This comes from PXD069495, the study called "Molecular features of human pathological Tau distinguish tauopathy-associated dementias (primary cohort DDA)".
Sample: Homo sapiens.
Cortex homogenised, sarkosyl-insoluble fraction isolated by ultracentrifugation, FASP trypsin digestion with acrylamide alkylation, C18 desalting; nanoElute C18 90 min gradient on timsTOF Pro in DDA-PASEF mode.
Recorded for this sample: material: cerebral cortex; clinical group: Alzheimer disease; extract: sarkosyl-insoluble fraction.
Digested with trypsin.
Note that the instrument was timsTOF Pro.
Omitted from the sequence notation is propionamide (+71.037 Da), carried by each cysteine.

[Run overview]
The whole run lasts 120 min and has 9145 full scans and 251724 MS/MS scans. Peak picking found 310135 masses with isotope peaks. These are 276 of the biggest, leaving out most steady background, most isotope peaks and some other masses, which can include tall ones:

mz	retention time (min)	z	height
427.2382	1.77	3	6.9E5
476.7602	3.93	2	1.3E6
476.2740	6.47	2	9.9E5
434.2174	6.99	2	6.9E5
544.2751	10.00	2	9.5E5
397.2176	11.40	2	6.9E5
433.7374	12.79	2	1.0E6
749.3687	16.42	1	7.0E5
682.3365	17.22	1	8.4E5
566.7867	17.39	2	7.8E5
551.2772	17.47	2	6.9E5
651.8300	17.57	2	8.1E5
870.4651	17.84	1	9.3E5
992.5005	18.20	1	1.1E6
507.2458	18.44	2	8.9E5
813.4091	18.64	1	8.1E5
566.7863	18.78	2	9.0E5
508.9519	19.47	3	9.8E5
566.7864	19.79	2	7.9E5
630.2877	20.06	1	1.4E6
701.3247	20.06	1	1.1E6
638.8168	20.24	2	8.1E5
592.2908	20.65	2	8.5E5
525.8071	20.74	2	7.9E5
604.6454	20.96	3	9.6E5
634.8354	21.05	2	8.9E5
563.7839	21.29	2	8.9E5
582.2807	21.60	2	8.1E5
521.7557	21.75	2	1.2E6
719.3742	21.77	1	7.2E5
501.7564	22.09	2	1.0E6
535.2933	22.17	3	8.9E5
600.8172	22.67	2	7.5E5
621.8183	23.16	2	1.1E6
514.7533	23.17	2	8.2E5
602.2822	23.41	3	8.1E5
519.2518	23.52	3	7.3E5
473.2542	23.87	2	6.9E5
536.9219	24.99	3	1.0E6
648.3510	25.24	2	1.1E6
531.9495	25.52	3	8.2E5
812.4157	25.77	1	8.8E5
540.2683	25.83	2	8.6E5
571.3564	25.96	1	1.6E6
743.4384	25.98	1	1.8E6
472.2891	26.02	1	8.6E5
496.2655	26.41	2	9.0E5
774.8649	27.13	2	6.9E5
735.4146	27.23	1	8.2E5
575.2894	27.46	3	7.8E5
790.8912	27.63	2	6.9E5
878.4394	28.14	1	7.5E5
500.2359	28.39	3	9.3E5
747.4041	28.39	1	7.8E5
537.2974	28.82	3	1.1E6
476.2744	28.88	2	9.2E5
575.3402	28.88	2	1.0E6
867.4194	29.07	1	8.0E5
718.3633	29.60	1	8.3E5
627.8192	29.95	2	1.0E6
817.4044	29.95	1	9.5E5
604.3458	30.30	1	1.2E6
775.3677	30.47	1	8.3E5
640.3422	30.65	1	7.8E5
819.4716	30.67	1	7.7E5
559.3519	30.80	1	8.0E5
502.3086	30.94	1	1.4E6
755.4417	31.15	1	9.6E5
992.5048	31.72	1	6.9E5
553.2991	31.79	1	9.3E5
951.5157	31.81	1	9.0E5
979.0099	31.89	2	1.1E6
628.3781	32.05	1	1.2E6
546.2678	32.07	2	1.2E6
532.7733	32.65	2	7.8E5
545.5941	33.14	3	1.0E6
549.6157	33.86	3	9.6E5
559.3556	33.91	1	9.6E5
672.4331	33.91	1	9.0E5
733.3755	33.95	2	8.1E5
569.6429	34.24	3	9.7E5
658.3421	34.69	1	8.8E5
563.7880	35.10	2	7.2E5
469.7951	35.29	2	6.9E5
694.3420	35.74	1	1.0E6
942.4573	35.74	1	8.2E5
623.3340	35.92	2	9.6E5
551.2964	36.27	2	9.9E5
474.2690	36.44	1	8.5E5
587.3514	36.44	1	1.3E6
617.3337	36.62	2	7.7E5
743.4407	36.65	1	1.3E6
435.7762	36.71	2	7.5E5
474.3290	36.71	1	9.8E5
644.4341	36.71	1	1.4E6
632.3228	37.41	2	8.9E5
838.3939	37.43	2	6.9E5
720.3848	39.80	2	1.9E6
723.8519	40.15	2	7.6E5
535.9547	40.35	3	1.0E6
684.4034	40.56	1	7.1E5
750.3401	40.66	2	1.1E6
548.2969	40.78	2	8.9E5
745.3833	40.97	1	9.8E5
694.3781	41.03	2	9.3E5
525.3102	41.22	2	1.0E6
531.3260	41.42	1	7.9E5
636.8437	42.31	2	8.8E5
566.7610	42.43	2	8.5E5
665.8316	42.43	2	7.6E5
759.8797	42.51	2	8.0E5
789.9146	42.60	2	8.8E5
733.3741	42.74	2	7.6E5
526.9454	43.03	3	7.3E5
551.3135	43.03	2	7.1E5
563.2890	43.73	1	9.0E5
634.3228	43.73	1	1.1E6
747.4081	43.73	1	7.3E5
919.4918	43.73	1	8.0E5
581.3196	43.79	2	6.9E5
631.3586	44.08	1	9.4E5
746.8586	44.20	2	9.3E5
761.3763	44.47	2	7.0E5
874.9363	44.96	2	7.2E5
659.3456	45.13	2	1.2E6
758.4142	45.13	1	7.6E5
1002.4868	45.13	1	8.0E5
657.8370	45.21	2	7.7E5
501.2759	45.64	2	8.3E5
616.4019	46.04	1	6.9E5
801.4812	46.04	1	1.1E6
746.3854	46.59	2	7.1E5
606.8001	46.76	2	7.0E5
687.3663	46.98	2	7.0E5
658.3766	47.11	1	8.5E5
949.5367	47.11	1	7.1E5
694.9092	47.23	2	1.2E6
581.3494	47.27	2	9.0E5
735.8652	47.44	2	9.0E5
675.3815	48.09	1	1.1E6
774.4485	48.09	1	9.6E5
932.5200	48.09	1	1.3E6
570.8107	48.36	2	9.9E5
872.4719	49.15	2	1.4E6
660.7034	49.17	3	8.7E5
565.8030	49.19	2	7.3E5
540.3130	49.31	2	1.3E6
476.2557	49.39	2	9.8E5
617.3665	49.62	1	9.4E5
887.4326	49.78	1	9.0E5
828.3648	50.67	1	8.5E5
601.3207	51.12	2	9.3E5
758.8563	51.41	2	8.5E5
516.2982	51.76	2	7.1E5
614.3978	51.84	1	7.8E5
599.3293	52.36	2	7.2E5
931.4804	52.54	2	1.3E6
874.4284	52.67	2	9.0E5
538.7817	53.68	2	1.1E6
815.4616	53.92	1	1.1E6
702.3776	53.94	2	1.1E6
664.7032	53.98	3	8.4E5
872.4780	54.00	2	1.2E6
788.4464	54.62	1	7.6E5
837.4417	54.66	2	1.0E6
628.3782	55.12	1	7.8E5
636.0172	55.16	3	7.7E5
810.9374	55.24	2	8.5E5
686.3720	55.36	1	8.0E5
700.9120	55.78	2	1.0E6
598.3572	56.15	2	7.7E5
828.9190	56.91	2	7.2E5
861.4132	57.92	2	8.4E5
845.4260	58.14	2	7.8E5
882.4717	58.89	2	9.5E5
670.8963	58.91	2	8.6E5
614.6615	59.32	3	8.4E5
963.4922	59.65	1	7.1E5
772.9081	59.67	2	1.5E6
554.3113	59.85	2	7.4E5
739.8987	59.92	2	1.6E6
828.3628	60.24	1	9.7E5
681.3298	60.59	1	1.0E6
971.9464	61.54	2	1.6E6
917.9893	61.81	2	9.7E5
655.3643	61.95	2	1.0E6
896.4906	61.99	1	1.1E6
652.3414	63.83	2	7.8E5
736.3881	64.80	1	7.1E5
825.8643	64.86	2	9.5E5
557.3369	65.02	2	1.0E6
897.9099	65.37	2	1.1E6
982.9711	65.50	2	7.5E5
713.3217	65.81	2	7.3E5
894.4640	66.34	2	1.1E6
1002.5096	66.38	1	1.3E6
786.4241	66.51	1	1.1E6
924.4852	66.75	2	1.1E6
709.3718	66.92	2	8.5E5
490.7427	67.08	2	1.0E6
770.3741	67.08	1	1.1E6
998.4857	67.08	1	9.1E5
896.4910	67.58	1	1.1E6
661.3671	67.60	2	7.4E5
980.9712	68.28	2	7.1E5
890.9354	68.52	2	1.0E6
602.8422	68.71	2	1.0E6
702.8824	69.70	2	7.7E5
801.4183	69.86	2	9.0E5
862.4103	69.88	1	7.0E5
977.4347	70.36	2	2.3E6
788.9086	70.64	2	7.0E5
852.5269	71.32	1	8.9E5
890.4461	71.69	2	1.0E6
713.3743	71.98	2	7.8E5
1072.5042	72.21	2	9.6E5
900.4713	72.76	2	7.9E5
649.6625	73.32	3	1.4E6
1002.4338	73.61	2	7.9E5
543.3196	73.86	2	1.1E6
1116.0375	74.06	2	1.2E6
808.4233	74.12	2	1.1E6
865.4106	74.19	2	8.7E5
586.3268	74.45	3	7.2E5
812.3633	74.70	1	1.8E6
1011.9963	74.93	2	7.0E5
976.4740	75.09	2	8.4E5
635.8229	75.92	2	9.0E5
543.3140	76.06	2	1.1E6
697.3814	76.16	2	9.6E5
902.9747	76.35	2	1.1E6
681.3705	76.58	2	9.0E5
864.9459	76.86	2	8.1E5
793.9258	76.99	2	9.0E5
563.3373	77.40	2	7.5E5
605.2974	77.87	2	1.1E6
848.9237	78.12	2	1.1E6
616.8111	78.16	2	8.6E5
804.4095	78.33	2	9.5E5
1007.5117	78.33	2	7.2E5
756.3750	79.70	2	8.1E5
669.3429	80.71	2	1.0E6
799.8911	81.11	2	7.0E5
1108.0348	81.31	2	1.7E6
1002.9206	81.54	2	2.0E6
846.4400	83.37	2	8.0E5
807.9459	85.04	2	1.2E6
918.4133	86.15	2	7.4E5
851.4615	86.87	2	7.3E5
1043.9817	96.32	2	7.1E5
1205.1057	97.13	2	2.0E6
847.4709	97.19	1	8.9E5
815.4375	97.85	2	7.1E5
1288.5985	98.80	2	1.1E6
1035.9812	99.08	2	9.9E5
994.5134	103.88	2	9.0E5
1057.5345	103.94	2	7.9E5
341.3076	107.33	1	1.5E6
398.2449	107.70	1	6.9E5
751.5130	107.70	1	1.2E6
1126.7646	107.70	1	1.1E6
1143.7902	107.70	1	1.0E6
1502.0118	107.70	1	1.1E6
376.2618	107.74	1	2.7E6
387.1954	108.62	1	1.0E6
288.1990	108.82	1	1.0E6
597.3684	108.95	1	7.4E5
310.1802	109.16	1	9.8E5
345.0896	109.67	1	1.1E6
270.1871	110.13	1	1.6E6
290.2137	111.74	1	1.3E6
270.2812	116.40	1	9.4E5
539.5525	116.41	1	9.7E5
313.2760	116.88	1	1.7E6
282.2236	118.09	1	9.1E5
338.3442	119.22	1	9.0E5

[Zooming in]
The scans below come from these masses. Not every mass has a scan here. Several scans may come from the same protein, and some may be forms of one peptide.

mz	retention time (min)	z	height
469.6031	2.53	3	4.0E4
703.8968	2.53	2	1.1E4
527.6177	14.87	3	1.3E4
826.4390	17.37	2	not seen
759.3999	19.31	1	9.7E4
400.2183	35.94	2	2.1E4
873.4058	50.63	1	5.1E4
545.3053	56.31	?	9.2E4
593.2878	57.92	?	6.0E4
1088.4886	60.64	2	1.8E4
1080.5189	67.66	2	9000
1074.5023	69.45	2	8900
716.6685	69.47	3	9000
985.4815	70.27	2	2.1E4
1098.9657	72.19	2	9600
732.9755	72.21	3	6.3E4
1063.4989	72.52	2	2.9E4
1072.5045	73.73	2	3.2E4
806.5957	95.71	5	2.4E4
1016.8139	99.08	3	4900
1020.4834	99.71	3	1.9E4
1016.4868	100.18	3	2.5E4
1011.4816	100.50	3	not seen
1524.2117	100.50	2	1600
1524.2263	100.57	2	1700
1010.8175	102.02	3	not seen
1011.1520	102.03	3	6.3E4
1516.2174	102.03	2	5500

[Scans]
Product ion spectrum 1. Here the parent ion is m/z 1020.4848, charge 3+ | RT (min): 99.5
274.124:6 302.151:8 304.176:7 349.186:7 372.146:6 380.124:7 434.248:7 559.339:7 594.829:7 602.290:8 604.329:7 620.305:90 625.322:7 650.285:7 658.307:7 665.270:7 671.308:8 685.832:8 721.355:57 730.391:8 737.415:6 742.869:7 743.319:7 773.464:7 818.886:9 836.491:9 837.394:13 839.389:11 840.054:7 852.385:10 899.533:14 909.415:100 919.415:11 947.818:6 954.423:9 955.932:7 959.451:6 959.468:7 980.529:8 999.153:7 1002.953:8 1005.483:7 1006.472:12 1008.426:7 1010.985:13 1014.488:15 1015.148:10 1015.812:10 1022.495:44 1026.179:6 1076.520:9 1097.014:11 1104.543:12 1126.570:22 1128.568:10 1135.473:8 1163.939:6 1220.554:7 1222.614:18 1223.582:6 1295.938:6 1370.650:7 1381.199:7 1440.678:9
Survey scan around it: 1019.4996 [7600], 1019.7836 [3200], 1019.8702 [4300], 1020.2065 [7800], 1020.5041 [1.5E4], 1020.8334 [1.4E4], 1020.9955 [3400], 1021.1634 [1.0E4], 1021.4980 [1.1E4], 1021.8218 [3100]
Possible identities: no confident match

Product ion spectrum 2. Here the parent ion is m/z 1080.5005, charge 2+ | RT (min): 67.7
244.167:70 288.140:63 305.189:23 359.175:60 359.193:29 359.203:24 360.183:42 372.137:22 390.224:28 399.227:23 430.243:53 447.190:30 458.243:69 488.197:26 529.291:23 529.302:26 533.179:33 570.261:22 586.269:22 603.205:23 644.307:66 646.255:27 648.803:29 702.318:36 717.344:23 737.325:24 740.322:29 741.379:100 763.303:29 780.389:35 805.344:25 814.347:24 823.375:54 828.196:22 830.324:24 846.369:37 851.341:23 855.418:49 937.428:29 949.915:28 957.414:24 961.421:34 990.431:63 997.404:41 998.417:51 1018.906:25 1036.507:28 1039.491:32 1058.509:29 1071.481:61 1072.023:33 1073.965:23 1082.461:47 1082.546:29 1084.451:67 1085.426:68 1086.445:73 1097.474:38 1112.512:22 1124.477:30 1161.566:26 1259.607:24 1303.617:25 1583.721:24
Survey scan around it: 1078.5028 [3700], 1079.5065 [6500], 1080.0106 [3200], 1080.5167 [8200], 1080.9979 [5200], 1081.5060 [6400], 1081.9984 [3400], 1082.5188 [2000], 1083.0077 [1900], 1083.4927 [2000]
Possible identities:
1. CIAVGESDGSIW(+15.99)NPDGIDPK - moderate
From: Glutamate dehydrogenase 1, mitochondrial (GLUD1, P00367) (or a close relative), if the peptide is right
Labelled peaks:
244.167	y2
359.193	y3
529.302	y5
741.379	y7
855.418	y8
823.375	y15²⁺
288.140	b2
359.175	b3
458.243	b4
644.307	b6
846.369	b8
990.431	b10
1039.491	y9-H2O
648.803	y12-H2O²⁺
1071.481	prec-H2O²⁺

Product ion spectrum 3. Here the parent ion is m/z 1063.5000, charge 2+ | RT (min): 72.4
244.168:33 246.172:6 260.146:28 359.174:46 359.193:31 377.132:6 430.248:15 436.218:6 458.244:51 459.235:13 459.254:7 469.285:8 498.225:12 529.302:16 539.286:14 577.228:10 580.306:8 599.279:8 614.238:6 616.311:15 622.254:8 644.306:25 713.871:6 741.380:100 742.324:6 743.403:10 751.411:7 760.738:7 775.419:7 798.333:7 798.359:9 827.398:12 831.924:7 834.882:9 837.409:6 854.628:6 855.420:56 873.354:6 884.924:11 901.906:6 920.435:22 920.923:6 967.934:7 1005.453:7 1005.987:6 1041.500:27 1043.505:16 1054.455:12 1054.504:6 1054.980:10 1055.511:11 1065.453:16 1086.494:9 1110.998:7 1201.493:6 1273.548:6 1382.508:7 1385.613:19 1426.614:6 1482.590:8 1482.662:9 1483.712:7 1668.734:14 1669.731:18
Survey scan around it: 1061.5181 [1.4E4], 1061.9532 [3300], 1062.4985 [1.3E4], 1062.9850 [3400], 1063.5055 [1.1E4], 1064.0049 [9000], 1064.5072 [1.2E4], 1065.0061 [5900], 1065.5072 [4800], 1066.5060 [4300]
Possible identities:
1. CIAVGESDGS(-18.01)IWNPDGIDPK - very low
2. CIAVGES(-18.01)DGSIWNPDGIDPK - very low
3. CIAVGESD(-18.01)GSIWNPDGIDPK - very low
The peaks do not settle the modification site.
From: Glutamate dehydrogenase 1, mitochondrial (GLUD1, P00367) (or a close relative)
Labelled peaks for the first candidate:
244.168	y2
359.193	y3
529.302	y5
741.380	y7
855.420	y8
1041.500	y9
1668.734	y16
834.882	y16²⁺
359.174	b3
458.244	b4
644.306	b6
1385.613	b13
1482.662	b14
837.409	y8-H2O
260.146	a2
430.248	a4
616.311	a6
1054.980	prec-NH3²⁺
1669.731	y16 iso1

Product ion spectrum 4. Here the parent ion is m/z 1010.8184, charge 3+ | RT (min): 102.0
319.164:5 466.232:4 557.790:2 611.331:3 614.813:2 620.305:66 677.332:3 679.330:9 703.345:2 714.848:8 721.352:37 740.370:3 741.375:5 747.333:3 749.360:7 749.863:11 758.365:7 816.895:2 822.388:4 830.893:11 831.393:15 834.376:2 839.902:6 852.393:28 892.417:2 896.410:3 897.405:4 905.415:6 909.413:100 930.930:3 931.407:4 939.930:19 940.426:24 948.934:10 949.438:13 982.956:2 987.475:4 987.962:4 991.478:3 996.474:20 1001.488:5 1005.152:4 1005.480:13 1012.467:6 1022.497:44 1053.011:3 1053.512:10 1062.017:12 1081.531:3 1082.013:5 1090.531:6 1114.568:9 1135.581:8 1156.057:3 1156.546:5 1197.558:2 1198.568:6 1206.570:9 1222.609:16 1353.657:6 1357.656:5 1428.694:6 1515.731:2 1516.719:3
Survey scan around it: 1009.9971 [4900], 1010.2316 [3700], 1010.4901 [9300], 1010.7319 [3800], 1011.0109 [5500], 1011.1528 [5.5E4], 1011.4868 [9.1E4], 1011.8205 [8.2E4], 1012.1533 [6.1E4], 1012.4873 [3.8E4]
Possible identities: no confident match

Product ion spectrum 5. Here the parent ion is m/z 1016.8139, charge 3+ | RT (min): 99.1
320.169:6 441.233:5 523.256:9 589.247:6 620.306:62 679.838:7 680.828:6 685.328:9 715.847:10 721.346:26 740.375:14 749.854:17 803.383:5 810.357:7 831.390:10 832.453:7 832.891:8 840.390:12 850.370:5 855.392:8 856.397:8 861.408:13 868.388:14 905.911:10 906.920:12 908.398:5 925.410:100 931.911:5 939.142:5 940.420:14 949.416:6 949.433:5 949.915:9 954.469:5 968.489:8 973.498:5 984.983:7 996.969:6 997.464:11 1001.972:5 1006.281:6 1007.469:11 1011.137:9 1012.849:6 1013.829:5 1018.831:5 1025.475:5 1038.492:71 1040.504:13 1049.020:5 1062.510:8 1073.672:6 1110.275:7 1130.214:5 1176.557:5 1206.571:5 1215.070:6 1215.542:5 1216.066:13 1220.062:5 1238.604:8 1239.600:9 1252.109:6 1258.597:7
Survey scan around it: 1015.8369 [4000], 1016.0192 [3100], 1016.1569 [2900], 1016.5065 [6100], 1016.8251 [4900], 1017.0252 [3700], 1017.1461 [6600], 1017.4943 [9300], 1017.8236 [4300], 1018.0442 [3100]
Possible identities:
1. GVFHGIEN(+0.98)FINEASYMSILGM(+15.99)TPGFGDK - moderate
2. GVFHGIENFIN(+0.98)EASYMSILGM(+15.99)TPGFGDK - very low
The peaks do not settle the modification site.
From: Glutamate dehydrogenase 1, mitochondrial (GLUD1, P00367)
Labelled peaks for the first candidate:
523.256	y5
620.306	y6
721.346	y7
868.388	y8
925.410	y9
1038.492	y10
1238.604	y12
685.328	y13²⁺
441.233	b4
740.375	b7
855.392	b8
840.390	b15²⁺
905.911	b16²⁺
949.433	b17²⁺
1062.510	b19²⁺
1215.070	b22²⁺
850.370	y8-H2O
861.408	y9-CH4SO
908.398	y9-NH3
749.854	b14-H2O²⁺
831.390	b15-H2O²⁺
940.420	b17-H2O²⁺
996.969	b18-H2O²⁺
997.464	b18-NH3²⁺
1011.137	prec-NH3³⁺
856.397	b8 iso1
1239.600	y12 iso1

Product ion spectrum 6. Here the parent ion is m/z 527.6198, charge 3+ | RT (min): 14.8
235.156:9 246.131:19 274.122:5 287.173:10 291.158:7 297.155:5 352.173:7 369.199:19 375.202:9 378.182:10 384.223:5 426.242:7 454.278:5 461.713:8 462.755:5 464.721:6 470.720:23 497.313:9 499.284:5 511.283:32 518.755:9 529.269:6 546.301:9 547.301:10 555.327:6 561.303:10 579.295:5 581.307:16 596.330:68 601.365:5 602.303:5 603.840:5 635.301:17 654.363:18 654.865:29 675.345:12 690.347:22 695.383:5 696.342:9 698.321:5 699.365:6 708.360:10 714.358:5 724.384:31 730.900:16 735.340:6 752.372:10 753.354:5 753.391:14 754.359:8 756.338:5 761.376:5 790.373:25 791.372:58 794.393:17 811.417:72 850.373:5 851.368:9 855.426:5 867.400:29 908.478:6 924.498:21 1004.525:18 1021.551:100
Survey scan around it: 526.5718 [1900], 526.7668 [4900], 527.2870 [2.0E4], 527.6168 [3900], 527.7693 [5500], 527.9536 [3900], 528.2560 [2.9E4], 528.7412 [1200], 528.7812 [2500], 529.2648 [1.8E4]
Possible identities:
1. CVTGKPISQGGIHGR - very high
From: Glutamate dehydrogenase 1, mitochondrial (GLUD1, P00367) (or a close relative)
Labelled peaks:
369.199	y3
596.330	y6
724.384	y7
811.417	y8
924.498	y9
462.755	y9²⁺
1021.551	y10
511.283	y10²⁺
603.840	y12²⁺
654.363	y13²⁺
274.122	b2
675.345	b13²⁺
352.173	y3-NH3
579.295	y6-NH3
794.393	y8-NH3
1004.525	y10-NH3
695.383	y14-NH3²⁺
753.391	b7-NH3
246.131	a2
287.173	int. TGK
384.223	int. TGKP

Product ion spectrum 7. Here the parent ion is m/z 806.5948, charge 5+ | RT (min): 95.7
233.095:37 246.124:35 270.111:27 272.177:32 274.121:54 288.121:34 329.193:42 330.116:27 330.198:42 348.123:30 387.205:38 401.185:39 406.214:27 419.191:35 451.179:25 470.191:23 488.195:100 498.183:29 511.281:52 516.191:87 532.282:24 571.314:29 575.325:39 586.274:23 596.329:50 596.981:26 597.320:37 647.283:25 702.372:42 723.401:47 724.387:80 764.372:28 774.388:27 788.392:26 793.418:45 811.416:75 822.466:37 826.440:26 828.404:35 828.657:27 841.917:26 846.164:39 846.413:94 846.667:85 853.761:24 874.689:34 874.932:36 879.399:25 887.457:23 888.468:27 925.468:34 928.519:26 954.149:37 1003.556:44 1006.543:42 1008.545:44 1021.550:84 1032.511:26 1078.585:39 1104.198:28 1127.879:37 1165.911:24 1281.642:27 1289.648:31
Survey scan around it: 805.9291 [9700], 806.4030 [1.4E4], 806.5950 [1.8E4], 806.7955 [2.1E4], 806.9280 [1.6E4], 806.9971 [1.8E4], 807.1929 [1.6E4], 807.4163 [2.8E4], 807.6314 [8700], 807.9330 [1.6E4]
Possible identities:
1. EMSWIADTYASTIGHYDINAHACVTGKPISQGGIHGR selected as M+1 - moderate
2. EMSWIADTYASTIGHYDIN(+0.98)AHACVTGKPISQGGIHGR - very low
Deamidation and a 13C precursor both add about 1 Da.
From: Glutamate dehydrogenase 1, mitochondrial (GLUD1, P00367) (or a close relative)
Labelled peaks for the first candidate:
596.329	y6
724.387	y7
811.416	y8
406.214	y8²⁺
1021.550	y10
511.281	y10²⁺
575.325	y11²⁺
826.440	y16²⁺
596.981	y17³⁺
853.761	y24³⁺
954.149	y27³⁺
1104.198	y31³⁺
1127.879	y32³⁺
348.123	b3
647.283	b5
793.418	y8-H2O
1003.556	y10-H2O
330.116	b3-H2O
516.191	b4-H2O
233.095	a2
270.111	int. ADT-H2O
288.121	int. ADT
387.205	int. SWI
597.320	y17³⁺ iso1

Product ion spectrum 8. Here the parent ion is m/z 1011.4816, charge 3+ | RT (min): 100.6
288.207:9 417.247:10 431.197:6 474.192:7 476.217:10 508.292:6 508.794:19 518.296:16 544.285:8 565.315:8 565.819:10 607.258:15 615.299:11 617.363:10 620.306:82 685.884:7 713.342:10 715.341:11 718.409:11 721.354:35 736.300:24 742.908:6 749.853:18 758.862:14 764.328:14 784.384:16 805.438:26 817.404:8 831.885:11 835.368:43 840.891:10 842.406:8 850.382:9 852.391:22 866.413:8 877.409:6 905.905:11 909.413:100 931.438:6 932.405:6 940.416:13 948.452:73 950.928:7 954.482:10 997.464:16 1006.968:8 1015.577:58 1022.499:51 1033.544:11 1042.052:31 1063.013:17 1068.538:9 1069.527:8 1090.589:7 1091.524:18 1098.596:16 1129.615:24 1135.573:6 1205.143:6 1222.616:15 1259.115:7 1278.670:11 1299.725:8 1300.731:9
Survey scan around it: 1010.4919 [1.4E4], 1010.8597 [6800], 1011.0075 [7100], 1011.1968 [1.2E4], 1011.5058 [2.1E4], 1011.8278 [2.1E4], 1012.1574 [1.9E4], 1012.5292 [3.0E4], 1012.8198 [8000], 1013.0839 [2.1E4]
Possible identities:
1. GVFHGIENFIN(+0.98)EASYMSILGMTPGFGDK - low
2. GVFHGIEN(+0.98)FINEASYMSILGMTPGFGDK - low
The peaks do not settle the modification site.
From: Glutamate dehydrogenase 1, mitochondrial (GLUD1, P00367), if the peptide is right
Labelled peaks for the first candidate:
620.306	y6
721.354	y7
852.391	y8
909.413	y9
1022.499	y10
1135.573	y11
1222.616	y12
615.299	b11²⁺
715.341	b13²⁺
758.862	b14²⁺
905.905	b16²⁺
835.368	y8-NH3
950.928	y18-H2O²⁺
749.853	b14-H2O²⁺
831.885	b15-NH3²⁺
940.416	b17-H2O²⁺
997.464	b18-NH3²⁺

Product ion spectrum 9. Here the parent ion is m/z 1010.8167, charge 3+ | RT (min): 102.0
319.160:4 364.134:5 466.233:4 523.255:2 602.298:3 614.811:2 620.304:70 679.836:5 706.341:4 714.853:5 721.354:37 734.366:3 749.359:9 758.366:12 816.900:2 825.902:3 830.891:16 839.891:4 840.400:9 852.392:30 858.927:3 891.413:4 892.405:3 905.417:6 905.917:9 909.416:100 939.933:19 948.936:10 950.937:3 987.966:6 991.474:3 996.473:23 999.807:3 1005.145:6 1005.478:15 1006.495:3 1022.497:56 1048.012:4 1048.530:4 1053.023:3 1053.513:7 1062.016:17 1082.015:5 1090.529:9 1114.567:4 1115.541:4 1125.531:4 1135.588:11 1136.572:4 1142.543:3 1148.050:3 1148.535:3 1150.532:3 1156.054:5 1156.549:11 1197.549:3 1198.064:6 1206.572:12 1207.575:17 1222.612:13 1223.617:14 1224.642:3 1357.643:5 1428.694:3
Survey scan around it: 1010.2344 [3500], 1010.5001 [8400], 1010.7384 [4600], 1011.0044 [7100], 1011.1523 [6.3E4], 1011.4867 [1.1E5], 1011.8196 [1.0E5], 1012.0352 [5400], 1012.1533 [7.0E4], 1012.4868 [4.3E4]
Possible identities: unknown

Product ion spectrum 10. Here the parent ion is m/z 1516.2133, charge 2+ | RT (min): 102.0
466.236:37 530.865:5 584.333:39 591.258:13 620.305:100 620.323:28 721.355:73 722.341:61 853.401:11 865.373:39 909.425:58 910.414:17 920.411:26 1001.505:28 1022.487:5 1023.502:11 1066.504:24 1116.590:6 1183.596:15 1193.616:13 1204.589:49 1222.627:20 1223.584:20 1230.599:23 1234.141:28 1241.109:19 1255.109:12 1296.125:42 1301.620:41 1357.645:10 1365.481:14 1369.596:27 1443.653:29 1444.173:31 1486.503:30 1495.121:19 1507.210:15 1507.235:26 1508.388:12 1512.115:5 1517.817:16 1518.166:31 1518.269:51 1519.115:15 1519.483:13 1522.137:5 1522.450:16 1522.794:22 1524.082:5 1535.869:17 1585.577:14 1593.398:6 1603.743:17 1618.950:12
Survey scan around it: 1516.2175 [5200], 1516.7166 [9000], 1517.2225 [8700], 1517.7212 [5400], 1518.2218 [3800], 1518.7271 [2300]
Possible identities:
1. GVFHGIENFINEASYMSILGMTPGFGDK - high
From: Glutamate dehydrogenase 1, mitochondrial (GLUD1, P00367)
Labelled peaks:
466.236	y4
620.305	y6
721.355	y7
909.425	y9
1022.487	y10
1222.627	y12
1603.743	y15
1296.125	y24²⁺
1001.505	b9
1357.645	b12
1255.109	b23²⁺
1204.589	y12-H2O
1507.210	prec-H2O²⁺

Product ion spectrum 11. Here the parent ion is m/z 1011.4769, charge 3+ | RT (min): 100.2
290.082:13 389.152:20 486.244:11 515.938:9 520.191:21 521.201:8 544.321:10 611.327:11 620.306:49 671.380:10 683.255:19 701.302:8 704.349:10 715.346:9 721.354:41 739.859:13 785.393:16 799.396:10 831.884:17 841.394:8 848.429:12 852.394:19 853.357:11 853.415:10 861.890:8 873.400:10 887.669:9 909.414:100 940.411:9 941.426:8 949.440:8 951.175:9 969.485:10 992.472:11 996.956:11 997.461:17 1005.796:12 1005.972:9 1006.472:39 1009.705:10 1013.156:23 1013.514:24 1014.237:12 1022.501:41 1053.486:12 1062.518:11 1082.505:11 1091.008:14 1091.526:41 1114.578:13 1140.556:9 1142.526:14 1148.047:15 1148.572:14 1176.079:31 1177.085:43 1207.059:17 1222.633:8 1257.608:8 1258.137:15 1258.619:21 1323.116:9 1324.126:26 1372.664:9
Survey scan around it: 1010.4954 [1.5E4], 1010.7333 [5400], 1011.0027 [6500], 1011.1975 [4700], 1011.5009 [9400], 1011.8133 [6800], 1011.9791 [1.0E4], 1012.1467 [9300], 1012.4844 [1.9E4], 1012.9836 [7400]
Compared with scan 10, this peptide measures about 1.00 Da heavier. Shared peaks include scan 10's y6, y7, y9, y10 and y12.
Possible identities:
1. GVFHGIENFIN(+0.98)EASYMSILGMTPGFGDK - moderate
From: Glutamate dehydrogenase 1, mitochondrial (GLUD1, P00367), if the peptide is right
Labelled peaks:
620.306	y6
721.354	y7
852.394	y8
909.414	y9
1022.501	y10
1222.633	y12
992.472	y27³⁺
611.327	b6
1114.578	b10
715.346	b13²⁺
949.440	b17²⁺
1005.972	b18²⁺
1062.518	b19²⁺
1091.008	b20²⁺
1207.059	b22²⁺
831.884	b15-NH3²⁺
940.411	b17-H2O²⁺
996.956	b18-H2O²⁺
997.461	b18-NH3²⁺
1053.486	b19-H2O²⁺
1082.505	b20-NH3²⁺
1148.047	b21-NH3²⁺
1005.796	prec-NH3³⁺

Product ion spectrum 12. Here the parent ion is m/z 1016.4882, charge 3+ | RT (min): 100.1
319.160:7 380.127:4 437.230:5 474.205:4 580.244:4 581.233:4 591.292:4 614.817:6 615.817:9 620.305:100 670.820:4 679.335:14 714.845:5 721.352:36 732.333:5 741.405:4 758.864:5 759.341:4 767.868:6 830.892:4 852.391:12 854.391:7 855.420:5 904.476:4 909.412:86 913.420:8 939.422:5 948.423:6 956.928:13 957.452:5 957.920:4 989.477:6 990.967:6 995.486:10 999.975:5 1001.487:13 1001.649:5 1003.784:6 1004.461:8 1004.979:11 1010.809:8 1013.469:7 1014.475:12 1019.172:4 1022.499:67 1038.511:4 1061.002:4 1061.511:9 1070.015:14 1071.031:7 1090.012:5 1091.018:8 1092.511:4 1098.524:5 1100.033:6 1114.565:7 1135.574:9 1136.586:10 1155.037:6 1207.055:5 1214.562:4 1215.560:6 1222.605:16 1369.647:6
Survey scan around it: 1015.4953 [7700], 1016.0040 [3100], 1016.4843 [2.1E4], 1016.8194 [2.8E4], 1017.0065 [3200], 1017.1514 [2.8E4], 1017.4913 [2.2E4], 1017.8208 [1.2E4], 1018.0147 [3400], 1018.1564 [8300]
Relative to scan 10, this peptide measures about 16.03 Da heavier. The peaks in common include that scan's b9, y6, y7, y9, y10 and y12.
Possible identities:
1. GVFHGIENFINEASYM(+15.99)SILGMTPGFGDK - very high
From: Glutamate dehydrogenase 1, mitochondrial (GLUD1, P00367)
Labelled peaks:
319.160	y3
620.305	y6
721.352	y7
852.391	y8
909.412	y9
1022.499	y10
1135.574	y11
1222.605	y12
1369.647	y13
1001.487	b9
1114.565	b10
614.817	b11²⁺
679.335	b12²⁺
714.845	b13²⁺
913.420	b16²⁺
956.928	b17²⁺
1013.469	b18²⁺
1070.015	b19²⁺
1098.524	b20²⁺
1214.562	b22²⁺
670.820	b12-NH3²⁺
830.892	b15-H2O²⁺
948.423	b17-NH3²⁺
1004.461	b18-H2O²⁺
1061.002	b19-H2O²⁺
1061.511	b19-NH3²⁺
1090.012	b20-NH3²⁺
1155.037	b21-H2O²⁺
1010.809	prec-NH3³⁺
1136.586	y11 iso1

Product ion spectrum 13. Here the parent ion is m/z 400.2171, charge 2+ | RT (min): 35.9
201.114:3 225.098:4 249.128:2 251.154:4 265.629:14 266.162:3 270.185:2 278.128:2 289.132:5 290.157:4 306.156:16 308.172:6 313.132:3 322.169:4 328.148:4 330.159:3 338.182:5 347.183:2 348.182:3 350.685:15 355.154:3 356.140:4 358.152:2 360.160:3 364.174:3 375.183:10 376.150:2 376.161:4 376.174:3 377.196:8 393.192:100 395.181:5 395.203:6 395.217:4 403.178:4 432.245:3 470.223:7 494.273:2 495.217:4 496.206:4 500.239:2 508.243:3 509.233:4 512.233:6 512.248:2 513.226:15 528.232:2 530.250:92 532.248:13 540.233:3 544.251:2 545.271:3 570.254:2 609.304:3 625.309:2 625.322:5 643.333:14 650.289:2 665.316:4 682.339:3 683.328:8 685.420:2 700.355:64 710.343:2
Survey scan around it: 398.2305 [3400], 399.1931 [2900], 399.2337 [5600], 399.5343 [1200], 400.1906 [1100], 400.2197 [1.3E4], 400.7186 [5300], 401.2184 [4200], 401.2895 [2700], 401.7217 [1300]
Possible identities:
1. VGLHSMR - very high
From: Glutamate dehydrogenase 1, mitochondrial (GLUD1, P00367) (or a close relative)
Labelled peaks:
306.156	y2
393.192	y3
530.250	y4
265.629	y4²⁺
643.333	y5
322.169	y5²⁺
700.355	y6
350.685	y6²⁺
270.185	b3
494.273	b5
625.309	b6
289.132	y2-NH3
375.183	y3-H2O
376.161	y3-NH3
512.233	y4-H2O
513.226	y4-NH3
625.322	y5-H2O
682.339	y6-H2O
683.328	y6-NH3
225.098	int. HS
308.172	int. GLH
338.182	int. LHS
356.140	int. HSM
395.203	int. GLHS

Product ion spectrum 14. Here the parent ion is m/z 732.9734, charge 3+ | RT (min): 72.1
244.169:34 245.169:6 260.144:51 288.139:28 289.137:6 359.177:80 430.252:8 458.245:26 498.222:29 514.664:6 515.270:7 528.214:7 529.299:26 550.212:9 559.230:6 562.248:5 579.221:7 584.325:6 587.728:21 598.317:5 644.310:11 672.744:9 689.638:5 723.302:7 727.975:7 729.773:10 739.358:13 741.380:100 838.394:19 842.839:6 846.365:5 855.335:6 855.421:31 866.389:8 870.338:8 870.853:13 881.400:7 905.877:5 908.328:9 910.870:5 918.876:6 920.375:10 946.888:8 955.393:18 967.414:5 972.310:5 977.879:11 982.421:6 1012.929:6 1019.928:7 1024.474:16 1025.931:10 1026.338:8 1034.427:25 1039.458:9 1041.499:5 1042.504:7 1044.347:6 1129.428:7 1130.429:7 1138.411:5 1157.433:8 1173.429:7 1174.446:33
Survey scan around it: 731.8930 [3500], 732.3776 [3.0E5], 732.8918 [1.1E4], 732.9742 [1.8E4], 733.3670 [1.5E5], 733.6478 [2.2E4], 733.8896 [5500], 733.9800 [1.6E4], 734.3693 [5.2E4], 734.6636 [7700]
Possible identities:
1. CIAVGESDGSIWNPDGIDPK + an iron(III) ion in place of three protons (+52.911 Da) (site open) - high
From: Glutamate dehydrogenase 1, mitochondrial (GLUD1, P00367) (or a close relative)
Labelled peaks:
244.169	y2
529.299	y5
741.380	y7
855.421	y8
1041.499	y9
870.338	y16²⁺
955.393	y18²⁺
288.139	b2
359.177	b3
458.245	b4
515.270	b5
644.310	b6
838.394	y8-NH3
1024.474	y9-NH3
910.870	y17-H2O²⁺
946.888	y18-NH3²⁺
1138.411	b11-H2O
260.144	a2
430.252	a4
498.222	int. PDGID

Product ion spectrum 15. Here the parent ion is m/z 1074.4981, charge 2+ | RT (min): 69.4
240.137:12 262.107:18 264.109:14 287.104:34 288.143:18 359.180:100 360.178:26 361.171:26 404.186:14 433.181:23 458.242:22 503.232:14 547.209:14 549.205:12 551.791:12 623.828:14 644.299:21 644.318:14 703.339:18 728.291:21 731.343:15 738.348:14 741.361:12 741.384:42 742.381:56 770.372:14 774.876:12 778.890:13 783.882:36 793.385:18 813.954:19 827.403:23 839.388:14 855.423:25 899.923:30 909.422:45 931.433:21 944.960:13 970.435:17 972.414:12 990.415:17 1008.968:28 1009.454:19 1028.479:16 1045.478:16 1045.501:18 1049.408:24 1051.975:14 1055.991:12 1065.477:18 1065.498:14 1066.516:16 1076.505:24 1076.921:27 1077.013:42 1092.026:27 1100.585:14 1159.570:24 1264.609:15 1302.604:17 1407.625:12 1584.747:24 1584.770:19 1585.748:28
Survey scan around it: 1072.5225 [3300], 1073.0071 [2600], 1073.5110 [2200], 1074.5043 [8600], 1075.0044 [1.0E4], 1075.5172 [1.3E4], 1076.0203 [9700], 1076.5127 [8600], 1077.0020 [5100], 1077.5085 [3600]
Compared with scan 14, the neutral mass is about 48.92 Da lighter. Shared peaks include scan 14's b2, b3, b4, b6, y7 and y8.
Possible identities:
1. CIAVGESDGSIW(+3.99)NPDGIDPK - high
From: Glutamate dehydrogenase 1, mitochondrial (GLUD1, P00367) (or a close relative)
Labelled peaks:
644.318	y6
741.384	y7
855.423	y8
1045.501	y9
288.143	b2
359.180	b3
458.242	b4
644.299	b6
731.343	b7
990.415	b10
1407.625	b13
1028.479	y9-NH3
972.414	b10-H2O
1065.498	prec-H2O²⁺

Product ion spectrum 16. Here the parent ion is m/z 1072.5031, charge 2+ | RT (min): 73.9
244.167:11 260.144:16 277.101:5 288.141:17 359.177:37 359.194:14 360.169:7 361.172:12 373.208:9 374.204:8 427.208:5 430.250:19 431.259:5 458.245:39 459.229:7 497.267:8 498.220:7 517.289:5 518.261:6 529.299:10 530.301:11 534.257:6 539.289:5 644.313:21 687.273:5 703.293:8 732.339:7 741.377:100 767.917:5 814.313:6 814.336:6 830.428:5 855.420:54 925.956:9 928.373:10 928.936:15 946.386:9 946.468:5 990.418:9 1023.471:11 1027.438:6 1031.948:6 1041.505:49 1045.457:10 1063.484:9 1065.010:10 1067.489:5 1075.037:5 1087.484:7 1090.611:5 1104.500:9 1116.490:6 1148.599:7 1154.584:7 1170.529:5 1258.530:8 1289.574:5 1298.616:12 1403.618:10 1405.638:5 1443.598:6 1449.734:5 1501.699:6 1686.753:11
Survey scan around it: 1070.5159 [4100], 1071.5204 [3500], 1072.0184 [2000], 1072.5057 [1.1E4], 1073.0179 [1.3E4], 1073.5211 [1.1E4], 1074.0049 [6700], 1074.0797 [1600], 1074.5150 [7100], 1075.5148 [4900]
Compared with scan 15, the neutral mass is about 3.99 Da lighter. Recurring here: scan 15's b2, b3, b4, b6, b10, y7 and y8. Moved by the same mass: that scan's b13 to 1403.618, y9 to 1041.505.
Possible identities:
1. CIAVGESDGSIWNPDGIDPK - very high
From: Glutamate dehydrogenase 1, mitochondrial (GLUD1, P00367) (or a close relative)
Labelled peaks:
244.167	y2
359.194	y3
529.299	y5
741.377	y7
855.420	y8
1041.505	y9
1154.584	y10
1298.616	y12
1686.753	y16
928.936	y18²⁺
288.141	b2
359.177	b3
458.245	b4
644.313	b6
990.418	b10
1289.574	b12
1403.618	b13
1023.471	y9-H2O
260.144	a2
430.250	a4
1063.484	prec-H2O²⁺
498.220	int. PDGID

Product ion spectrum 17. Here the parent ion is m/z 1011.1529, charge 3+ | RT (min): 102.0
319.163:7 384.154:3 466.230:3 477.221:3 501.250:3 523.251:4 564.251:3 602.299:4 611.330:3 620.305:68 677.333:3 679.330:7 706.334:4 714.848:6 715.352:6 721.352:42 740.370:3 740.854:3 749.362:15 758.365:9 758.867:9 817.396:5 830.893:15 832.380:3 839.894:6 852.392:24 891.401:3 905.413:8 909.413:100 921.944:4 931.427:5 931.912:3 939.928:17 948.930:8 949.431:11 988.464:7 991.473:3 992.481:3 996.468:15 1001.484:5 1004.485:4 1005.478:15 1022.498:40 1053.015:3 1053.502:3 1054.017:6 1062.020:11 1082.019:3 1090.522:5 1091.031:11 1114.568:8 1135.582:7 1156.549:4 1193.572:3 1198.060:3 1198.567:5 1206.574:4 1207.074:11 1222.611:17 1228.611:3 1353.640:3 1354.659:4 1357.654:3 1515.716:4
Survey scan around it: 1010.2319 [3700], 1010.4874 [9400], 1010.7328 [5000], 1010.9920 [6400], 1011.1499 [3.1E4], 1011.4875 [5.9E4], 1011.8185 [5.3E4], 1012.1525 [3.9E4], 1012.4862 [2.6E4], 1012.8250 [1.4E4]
Same neutral mass as scan 10, at another charge and at about the same time. The peaks in common include that scan's b9, b12, y4, y6, y7, y9, y10 and y12.
Possible identities:
1. GVFHGIENFINEASYMSILGMTPGFGDK - very high
From: Glutamate dehydrogenase 1, mitochondrial (GLUD1, P00367)
Labelled peaks:
319.163	y3
466.230	y4
523.251	y5
620.305	y6
721.352	y7
852.392	y8
909.413	y9
1022.498	y10
1135.582	y11
1222.611	y12
1353.640	y13
677.333	y13²⁺
758.867	y14²⁺
611.330	b6
740.370	b7
1001.484	b9
501.250	b9²⁺
1114.568	b10
1228.611	b11
1357.654	b12
679.330	b12²⁺
714.848	b13²⁺
1515.716	b14
758.365	b14²⁺
839.894	b15²⁺
905.413	b16²⁺
948.930	b17²⁺
1005.478	b18²⁺
1062.020	b19²⁺
1090.522	b20²⁺
1206.574	b22²⁺
602.299	y6-H2O
891.401	y9-H2O
1004.485	y10-H2O
706.334	b13-NH3²⁺
749.362	b14-H2O²⁺
830.893	b15-H2O²⁺
939.928	b17-H2O²⁺
996.468	b18-H2O²⁺
1053.015	b19-H2O²⁺
1053.502	b19-NH3²⁺
1082.019	b20-NH3²⁺
1198.060	b22-NH3²⁺
715.352	b13²⁺ iso1
949.431	b17²⁺ iso1
1091.031	b20²⁺ iso1
1198.567	b22-NH3²⁺ iso1
1207.074	b22²⁺ iso1

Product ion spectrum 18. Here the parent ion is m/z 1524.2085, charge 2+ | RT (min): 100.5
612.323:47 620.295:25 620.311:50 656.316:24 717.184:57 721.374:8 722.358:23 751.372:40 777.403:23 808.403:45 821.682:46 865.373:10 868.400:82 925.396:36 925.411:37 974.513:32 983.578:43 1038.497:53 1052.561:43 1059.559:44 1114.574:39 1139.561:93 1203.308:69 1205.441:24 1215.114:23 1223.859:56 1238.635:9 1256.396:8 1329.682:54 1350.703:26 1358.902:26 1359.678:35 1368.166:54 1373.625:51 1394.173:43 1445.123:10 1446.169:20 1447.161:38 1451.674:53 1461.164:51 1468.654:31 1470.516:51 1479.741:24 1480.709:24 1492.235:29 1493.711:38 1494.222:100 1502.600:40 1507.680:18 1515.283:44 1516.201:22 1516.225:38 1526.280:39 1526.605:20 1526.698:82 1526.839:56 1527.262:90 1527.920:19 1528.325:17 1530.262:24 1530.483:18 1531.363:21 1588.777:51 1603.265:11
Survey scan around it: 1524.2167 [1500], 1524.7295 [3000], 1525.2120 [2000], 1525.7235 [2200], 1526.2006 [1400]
Relative to scan 10, the neutral mass is about 15.99 Da heavier. The peaks in common include scan 10's y6. Shifted by that mass: scan 10's y9 to 925.411, y10 to 1038.497.
Possible identities:
1. GVFHGIENFINEASYMSILGM(+15.99)TPGFGDK - low
From: Glutamate dehydrogenase 1, mitochondrial (GLUD1, P00367), if the peptide is right
Labelled peaks:
620.311	y6
868.400	y8
925.411	y9
1038.497	y10
1446.169	y26²⁺
1114.574	b10
722.358	b7-H2O
1492.235	prec-CH4SO²⁺

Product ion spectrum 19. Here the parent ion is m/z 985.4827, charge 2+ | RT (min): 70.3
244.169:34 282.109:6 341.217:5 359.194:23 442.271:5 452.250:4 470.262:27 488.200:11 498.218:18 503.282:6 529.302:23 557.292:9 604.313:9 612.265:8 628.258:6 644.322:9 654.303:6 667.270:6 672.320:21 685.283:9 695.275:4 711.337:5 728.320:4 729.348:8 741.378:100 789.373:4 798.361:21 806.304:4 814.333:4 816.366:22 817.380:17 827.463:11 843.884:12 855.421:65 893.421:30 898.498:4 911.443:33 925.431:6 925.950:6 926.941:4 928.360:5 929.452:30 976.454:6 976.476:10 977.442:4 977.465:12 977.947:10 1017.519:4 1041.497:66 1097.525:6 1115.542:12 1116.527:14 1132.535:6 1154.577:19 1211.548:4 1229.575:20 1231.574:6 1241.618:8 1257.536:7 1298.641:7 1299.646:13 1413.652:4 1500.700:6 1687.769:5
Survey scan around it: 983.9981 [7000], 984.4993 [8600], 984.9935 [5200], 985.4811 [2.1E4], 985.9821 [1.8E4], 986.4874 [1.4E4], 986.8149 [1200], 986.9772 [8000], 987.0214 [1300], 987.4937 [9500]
Compared with scan 16, the neutral mass is about 174.04 Da lighter. Shared peaks include scan 16's y2, y3, y5, y7, y8, y9, y10 and y12. Shifted by that mass: that scan's b6 to 470.262 (b5 here), b10 to 816.366 (b9 here), b12 to 1115.542 (b11 here), b13 to 1229.575 (b12 here).
Possible identities:
1. IAVGESDGSIWNPDGIDPK - very high
From: Glutamate dehydrogenase 1, mitochondrial (GLUD1, P00367) (or a close relative)
Labelled peaks:
244.169	y2
359.194	y3
529.302	y5
644.322	y6
741.378	y7
855.421	y8
1041.497	y9
1154.577	y10
1241.618	y11
1298.641	y12
1413.652	y13
1500.700	y14
843.884	y16²⁺
893.421	y17²⁺
341.217	b4
470.262	b5
557.292	b6
672.320	b7
729.348	b8
816.366	b9
929.452	b10
1115.542	b11
1229.575	b12
452.250	b5-H2O
654.303	b7-H2O
711.337	b8-H2O
798.361	b9-H2O
911.443	b10-H2O
1097.525	b11-H2O
1211.548	b12-H2O
976.476	prec-H2O²⁺
498.218	int. PDGID

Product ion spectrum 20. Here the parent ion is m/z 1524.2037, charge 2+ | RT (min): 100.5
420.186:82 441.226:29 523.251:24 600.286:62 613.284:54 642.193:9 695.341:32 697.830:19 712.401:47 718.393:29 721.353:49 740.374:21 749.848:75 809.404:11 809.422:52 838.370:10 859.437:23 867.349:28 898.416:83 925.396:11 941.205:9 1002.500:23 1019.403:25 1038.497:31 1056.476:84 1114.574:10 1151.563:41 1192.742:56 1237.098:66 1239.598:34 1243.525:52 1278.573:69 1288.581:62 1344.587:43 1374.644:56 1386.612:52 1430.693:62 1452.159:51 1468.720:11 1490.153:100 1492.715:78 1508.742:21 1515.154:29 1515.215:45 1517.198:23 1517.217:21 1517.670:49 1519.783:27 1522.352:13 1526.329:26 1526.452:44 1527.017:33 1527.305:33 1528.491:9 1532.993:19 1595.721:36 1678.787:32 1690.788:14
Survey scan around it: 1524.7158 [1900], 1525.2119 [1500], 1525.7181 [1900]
Against scan 17, this peptide measures about 15.96 Da heavier. Shared peaks include that scan's b7, b10, y5 and y7.
Possible identities:
1. GVFHGIENFINEASYMSILGM(+15.99)TPGFGDK - high
2. GVFHGIENFINEASYM(+15.99)SILGMTPGFGDK - very low
The peaks do not settle the modification site.
From: Glutamate dehydrogenase 1, mitochondrial (GLUD1, P00367)
Labelled peaks for the first candidate:
523.251	y5
721.353	y7
1038.497	y10
1690.788	y16
441.226	b4
740.374	b7
1114.574	b10
1678.787	b15
1468.720	y14-CH4SO
749.848	b14-NH3²⁺
1515.215	prec-H2O²⁺

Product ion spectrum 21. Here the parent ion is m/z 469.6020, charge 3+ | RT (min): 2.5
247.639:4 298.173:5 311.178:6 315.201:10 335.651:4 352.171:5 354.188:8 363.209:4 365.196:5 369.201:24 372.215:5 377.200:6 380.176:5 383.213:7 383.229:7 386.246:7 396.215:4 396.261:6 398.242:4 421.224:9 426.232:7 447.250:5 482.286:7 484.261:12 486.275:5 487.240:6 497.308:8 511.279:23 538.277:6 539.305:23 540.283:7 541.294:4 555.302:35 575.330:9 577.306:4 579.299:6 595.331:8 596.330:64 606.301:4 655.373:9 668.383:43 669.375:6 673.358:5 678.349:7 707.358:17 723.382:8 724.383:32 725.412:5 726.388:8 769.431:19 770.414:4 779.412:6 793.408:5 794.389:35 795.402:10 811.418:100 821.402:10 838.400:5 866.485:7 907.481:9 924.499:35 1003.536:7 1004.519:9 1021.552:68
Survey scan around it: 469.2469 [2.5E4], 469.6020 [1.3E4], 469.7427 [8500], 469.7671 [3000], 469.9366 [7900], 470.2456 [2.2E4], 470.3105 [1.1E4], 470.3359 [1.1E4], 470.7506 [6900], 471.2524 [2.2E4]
Relative to scan 6, the neutral mass is about 174.05 Da lighter. Shared peaks include scan 6's y3, y6, y7, y8, y9, y10 and y10²⁺.
Possible identities:
1. VTGKPISQGGIHGR - very high
From: Glutamate dehydrogenase 1, mitochondrial (GLUD1, P00367) (or a close relative)
Labelled peaks:
369.201	y3
482.286	y4
539.305	y5
596.330	y6
724.383	y7
811.418	y8
924.499	y9
1021.552	y10
511.279	y10²⁺
575.330	y11²⁺
386.246	b4
352.171	y3-NH3
579.299	y6-NH3
707.358	y7-NH3
354.188	y7-NH3²⁺
793.408	y8-H2O
794.389	y8-NH3
907.481	y9-NH3
1003.536	y10-H2O
1004.519	y10-NH3
595.331	y12-NH3²⁺
426.232	b9-NH3²⁺
365.196	int. GGIH
396.261	int. GKPI

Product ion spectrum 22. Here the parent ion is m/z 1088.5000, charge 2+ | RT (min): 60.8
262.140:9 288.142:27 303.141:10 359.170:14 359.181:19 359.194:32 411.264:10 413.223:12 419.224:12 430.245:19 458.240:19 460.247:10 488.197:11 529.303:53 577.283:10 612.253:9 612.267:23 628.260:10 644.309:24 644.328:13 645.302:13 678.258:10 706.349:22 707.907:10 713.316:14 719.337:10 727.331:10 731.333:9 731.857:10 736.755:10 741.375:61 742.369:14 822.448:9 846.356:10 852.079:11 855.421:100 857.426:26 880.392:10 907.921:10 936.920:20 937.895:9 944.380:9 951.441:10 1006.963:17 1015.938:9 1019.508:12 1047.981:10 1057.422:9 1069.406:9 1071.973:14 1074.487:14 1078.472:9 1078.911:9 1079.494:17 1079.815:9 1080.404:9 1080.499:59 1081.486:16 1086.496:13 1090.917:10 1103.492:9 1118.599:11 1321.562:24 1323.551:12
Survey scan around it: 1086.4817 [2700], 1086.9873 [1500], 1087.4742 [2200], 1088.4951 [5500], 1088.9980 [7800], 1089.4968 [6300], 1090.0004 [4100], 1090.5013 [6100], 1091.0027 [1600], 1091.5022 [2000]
Compared with scan 16, the neutral mass is about 31.99 Da heavier. Recurring here: scan 16's b2, b3, b4, b6, y3, y5, y7 and y8. Shifted by that mass: scan 16's b12 to 1321.562.
Possible identities:
1. CIAVGESDGSIW(+31.99)NPDGIDPK - high
From: Glutamate dehydrogenase 1, mitochondrial (GLUD1, P00367) (or a close relative)
Labelled peaks:
359.194	y3
529.303	y5
644.328	y6
741.375	y7
855.421	y8
288.142	b2
359.170	b3
458.240	b4
644.309	b6
731.333	b7
846.356	b8
1103.492	b11
1321.562	b12
713.316	b7-H2O
430.245	a4
1079.494	prec-H2O²⁺

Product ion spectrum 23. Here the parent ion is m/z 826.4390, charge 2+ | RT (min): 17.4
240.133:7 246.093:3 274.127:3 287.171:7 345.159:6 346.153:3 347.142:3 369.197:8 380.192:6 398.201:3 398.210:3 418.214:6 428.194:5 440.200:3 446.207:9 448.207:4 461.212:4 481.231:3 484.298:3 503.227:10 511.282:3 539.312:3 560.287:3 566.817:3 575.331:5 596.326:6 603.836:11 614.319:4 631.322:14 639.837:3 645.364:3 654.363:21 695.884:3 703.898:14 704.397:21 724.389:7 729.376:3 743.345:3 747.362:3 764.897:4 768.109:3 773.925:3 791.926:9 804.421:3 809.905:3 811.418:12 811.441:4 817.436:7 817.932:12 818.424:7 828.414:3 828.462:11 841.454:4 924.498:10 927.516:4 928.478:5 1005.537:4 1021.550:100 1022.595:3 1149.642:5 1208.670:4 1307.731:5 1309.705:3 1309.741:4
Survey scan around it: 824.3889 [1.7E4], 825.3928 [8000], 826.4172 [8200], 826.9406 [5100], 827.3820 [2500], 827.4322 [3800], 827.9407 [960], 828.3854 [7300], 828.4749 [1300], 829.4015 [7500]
Compared with scan 6, the neutral mass is about 71.03 Da heavier. The peaks in common include scan 6's y6, y7, y8, y9, y10, y10²⁺, y12²⁺ and y13²⁺.
Possible identities:
1. ACVTGKPISQGGIHGR - very high
From: Glutamate dehydrogenase 1, mitochondrial (GLUD1, P00367) (or a close relative)
Labelled peaks:
369.197	y3
539.312	y5
596.326	y6
724.389	y7
811.418	y8
924.498	y9
1021.550	y10
511.282	y10²⁺
1149.642	y11
575.331	y11²⁺
603.836	y12²⁺
1307.731	y13
654.363	y13²⁺
703.898	y14²⁺
246.093	b2
345.159	b3
446.207	b4
503.227	b5
631.322	b6
841.454	b8
928.478	b9
566.817	y11-NH3²⁺
645.364	y13-H2O²⁺
428.194	b4-H2O
418.214	a4
817.436	prec-H2O²⁺
817.932	prec-NH3²⁺
287.171	int. TGK
704.397	y14²⁺ iso1

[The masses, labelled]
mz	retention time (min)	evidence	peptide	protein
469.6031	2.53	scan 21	VTGKPISQGGIHGR	GLUD1 (or a close relative)
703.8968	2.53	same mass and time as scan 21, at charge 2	VTGKPISQGGIHGR	GLUD1 (or a close relative)
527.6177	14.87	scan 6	CVTGKPISQGGIHGR	GLUD1 (or a close relative)
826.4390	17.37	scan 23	ACVTGKPISQGGIHGR	GLUD1 (or a close relative)
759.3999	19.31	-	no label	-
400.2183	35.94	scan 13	VGLHSMR	GLUD1 (or a close relative)
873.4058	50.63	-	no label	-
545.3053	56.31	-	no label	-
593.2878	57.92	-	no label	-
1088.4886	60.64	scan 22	CIAVGESDGSIW(+31.99)NPDGIDPK	GLUD1 (or a close relative)
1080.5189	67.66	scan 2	CIAVGESDGSIW(+15.99)NPDGIDPK (uncertain)	GLUD1 (or a close relative), if the peptide is right
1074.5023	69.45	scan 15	CIAVGESDGSIW(+3.99)NPDGIDPK	GLUD1 (or a close relative)
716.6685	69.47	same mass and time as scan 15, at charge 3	CIAVGESDGSIW(+3.99)NPDGIDPK	GLUD1 (or a close relative)
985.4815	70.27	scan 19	IAVGESDGSIWNPDGIDPK	GLUD1 (or a close relative)
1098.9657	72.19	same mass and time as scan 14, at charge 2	CIAVGESDGSIWNPDGIDPK and an iron(III) ion in place of three protons (+52.911 Da), position not fixed by the fragments	GLUD1 (or a close relative)
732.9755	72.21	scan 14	CIAVGESDGSIWNPDGIDPK with an iron(III) ion in place of three protons (+52.911 Da); the site is not settled	GLUD1 (or a close relative)
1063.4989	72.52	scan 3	CIAVGESDGS(-18.01)IWNPDGIDPK (site uncertain)	GLUD1 (or a close relative)
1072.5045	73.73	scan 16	CIAVGESDGSIWNPDGIDPK	GLUD1 (or a close relative)
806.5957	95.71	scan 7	EMSWIADTYASTIGHYDINAHACVTGKPISQGGIHGR selected as M+1 (uncertain)	GLUD1 (or a close relative)
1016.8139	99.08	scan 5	GVFHGIEN(+0.98)FINEASYMSILGM(+15.99)TPGFGDK (site uncertain)	GLUD1
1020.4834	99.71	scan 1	no label	-
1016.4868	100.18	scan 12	GVFHGIENFINEASYM(+15.99)SILGMTPGFGDK	GLUD1
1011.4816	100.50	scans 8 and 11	GVFHGIENFIN(+0.98)EASYMSILGMTPGFGDK (uncertain)	GLUD1, if the peptide is right
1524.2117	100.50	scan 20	GVFHGIENFINEASYMSILGM(+15.99)TPGFGDK (site uncertain)	GLUD1
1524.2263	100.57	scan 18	GVFHGIENFINEASYMSILGM(+15.99)TPGFGDK (uncertain)	GLUD1, if the peptide is right
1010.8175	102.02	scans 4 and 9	no label	-
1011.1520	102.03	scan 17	GVFHGIENFINEASYMSILGMTPGFGDK	GLUD1
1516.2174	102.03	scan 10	GVFHGIENFINEASYMSILGMTPGFGDK	GLUD1

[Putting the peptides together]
- Scans 3, 5, 6, 7, 10, 12, 13, 14, 15, 16, 17, 19, 20, 21, 22 and 23: 8 peptides of Glutamate dehydrogenase 1, mitochondrial (GLUD1, P00367). These scans cover residues 232-268, 275-302, 312-318 and 327-346 of its 558 residues. 7 of the peptides could also come from a close relative. Scans 2, 8, 11 and 18 may belong here too.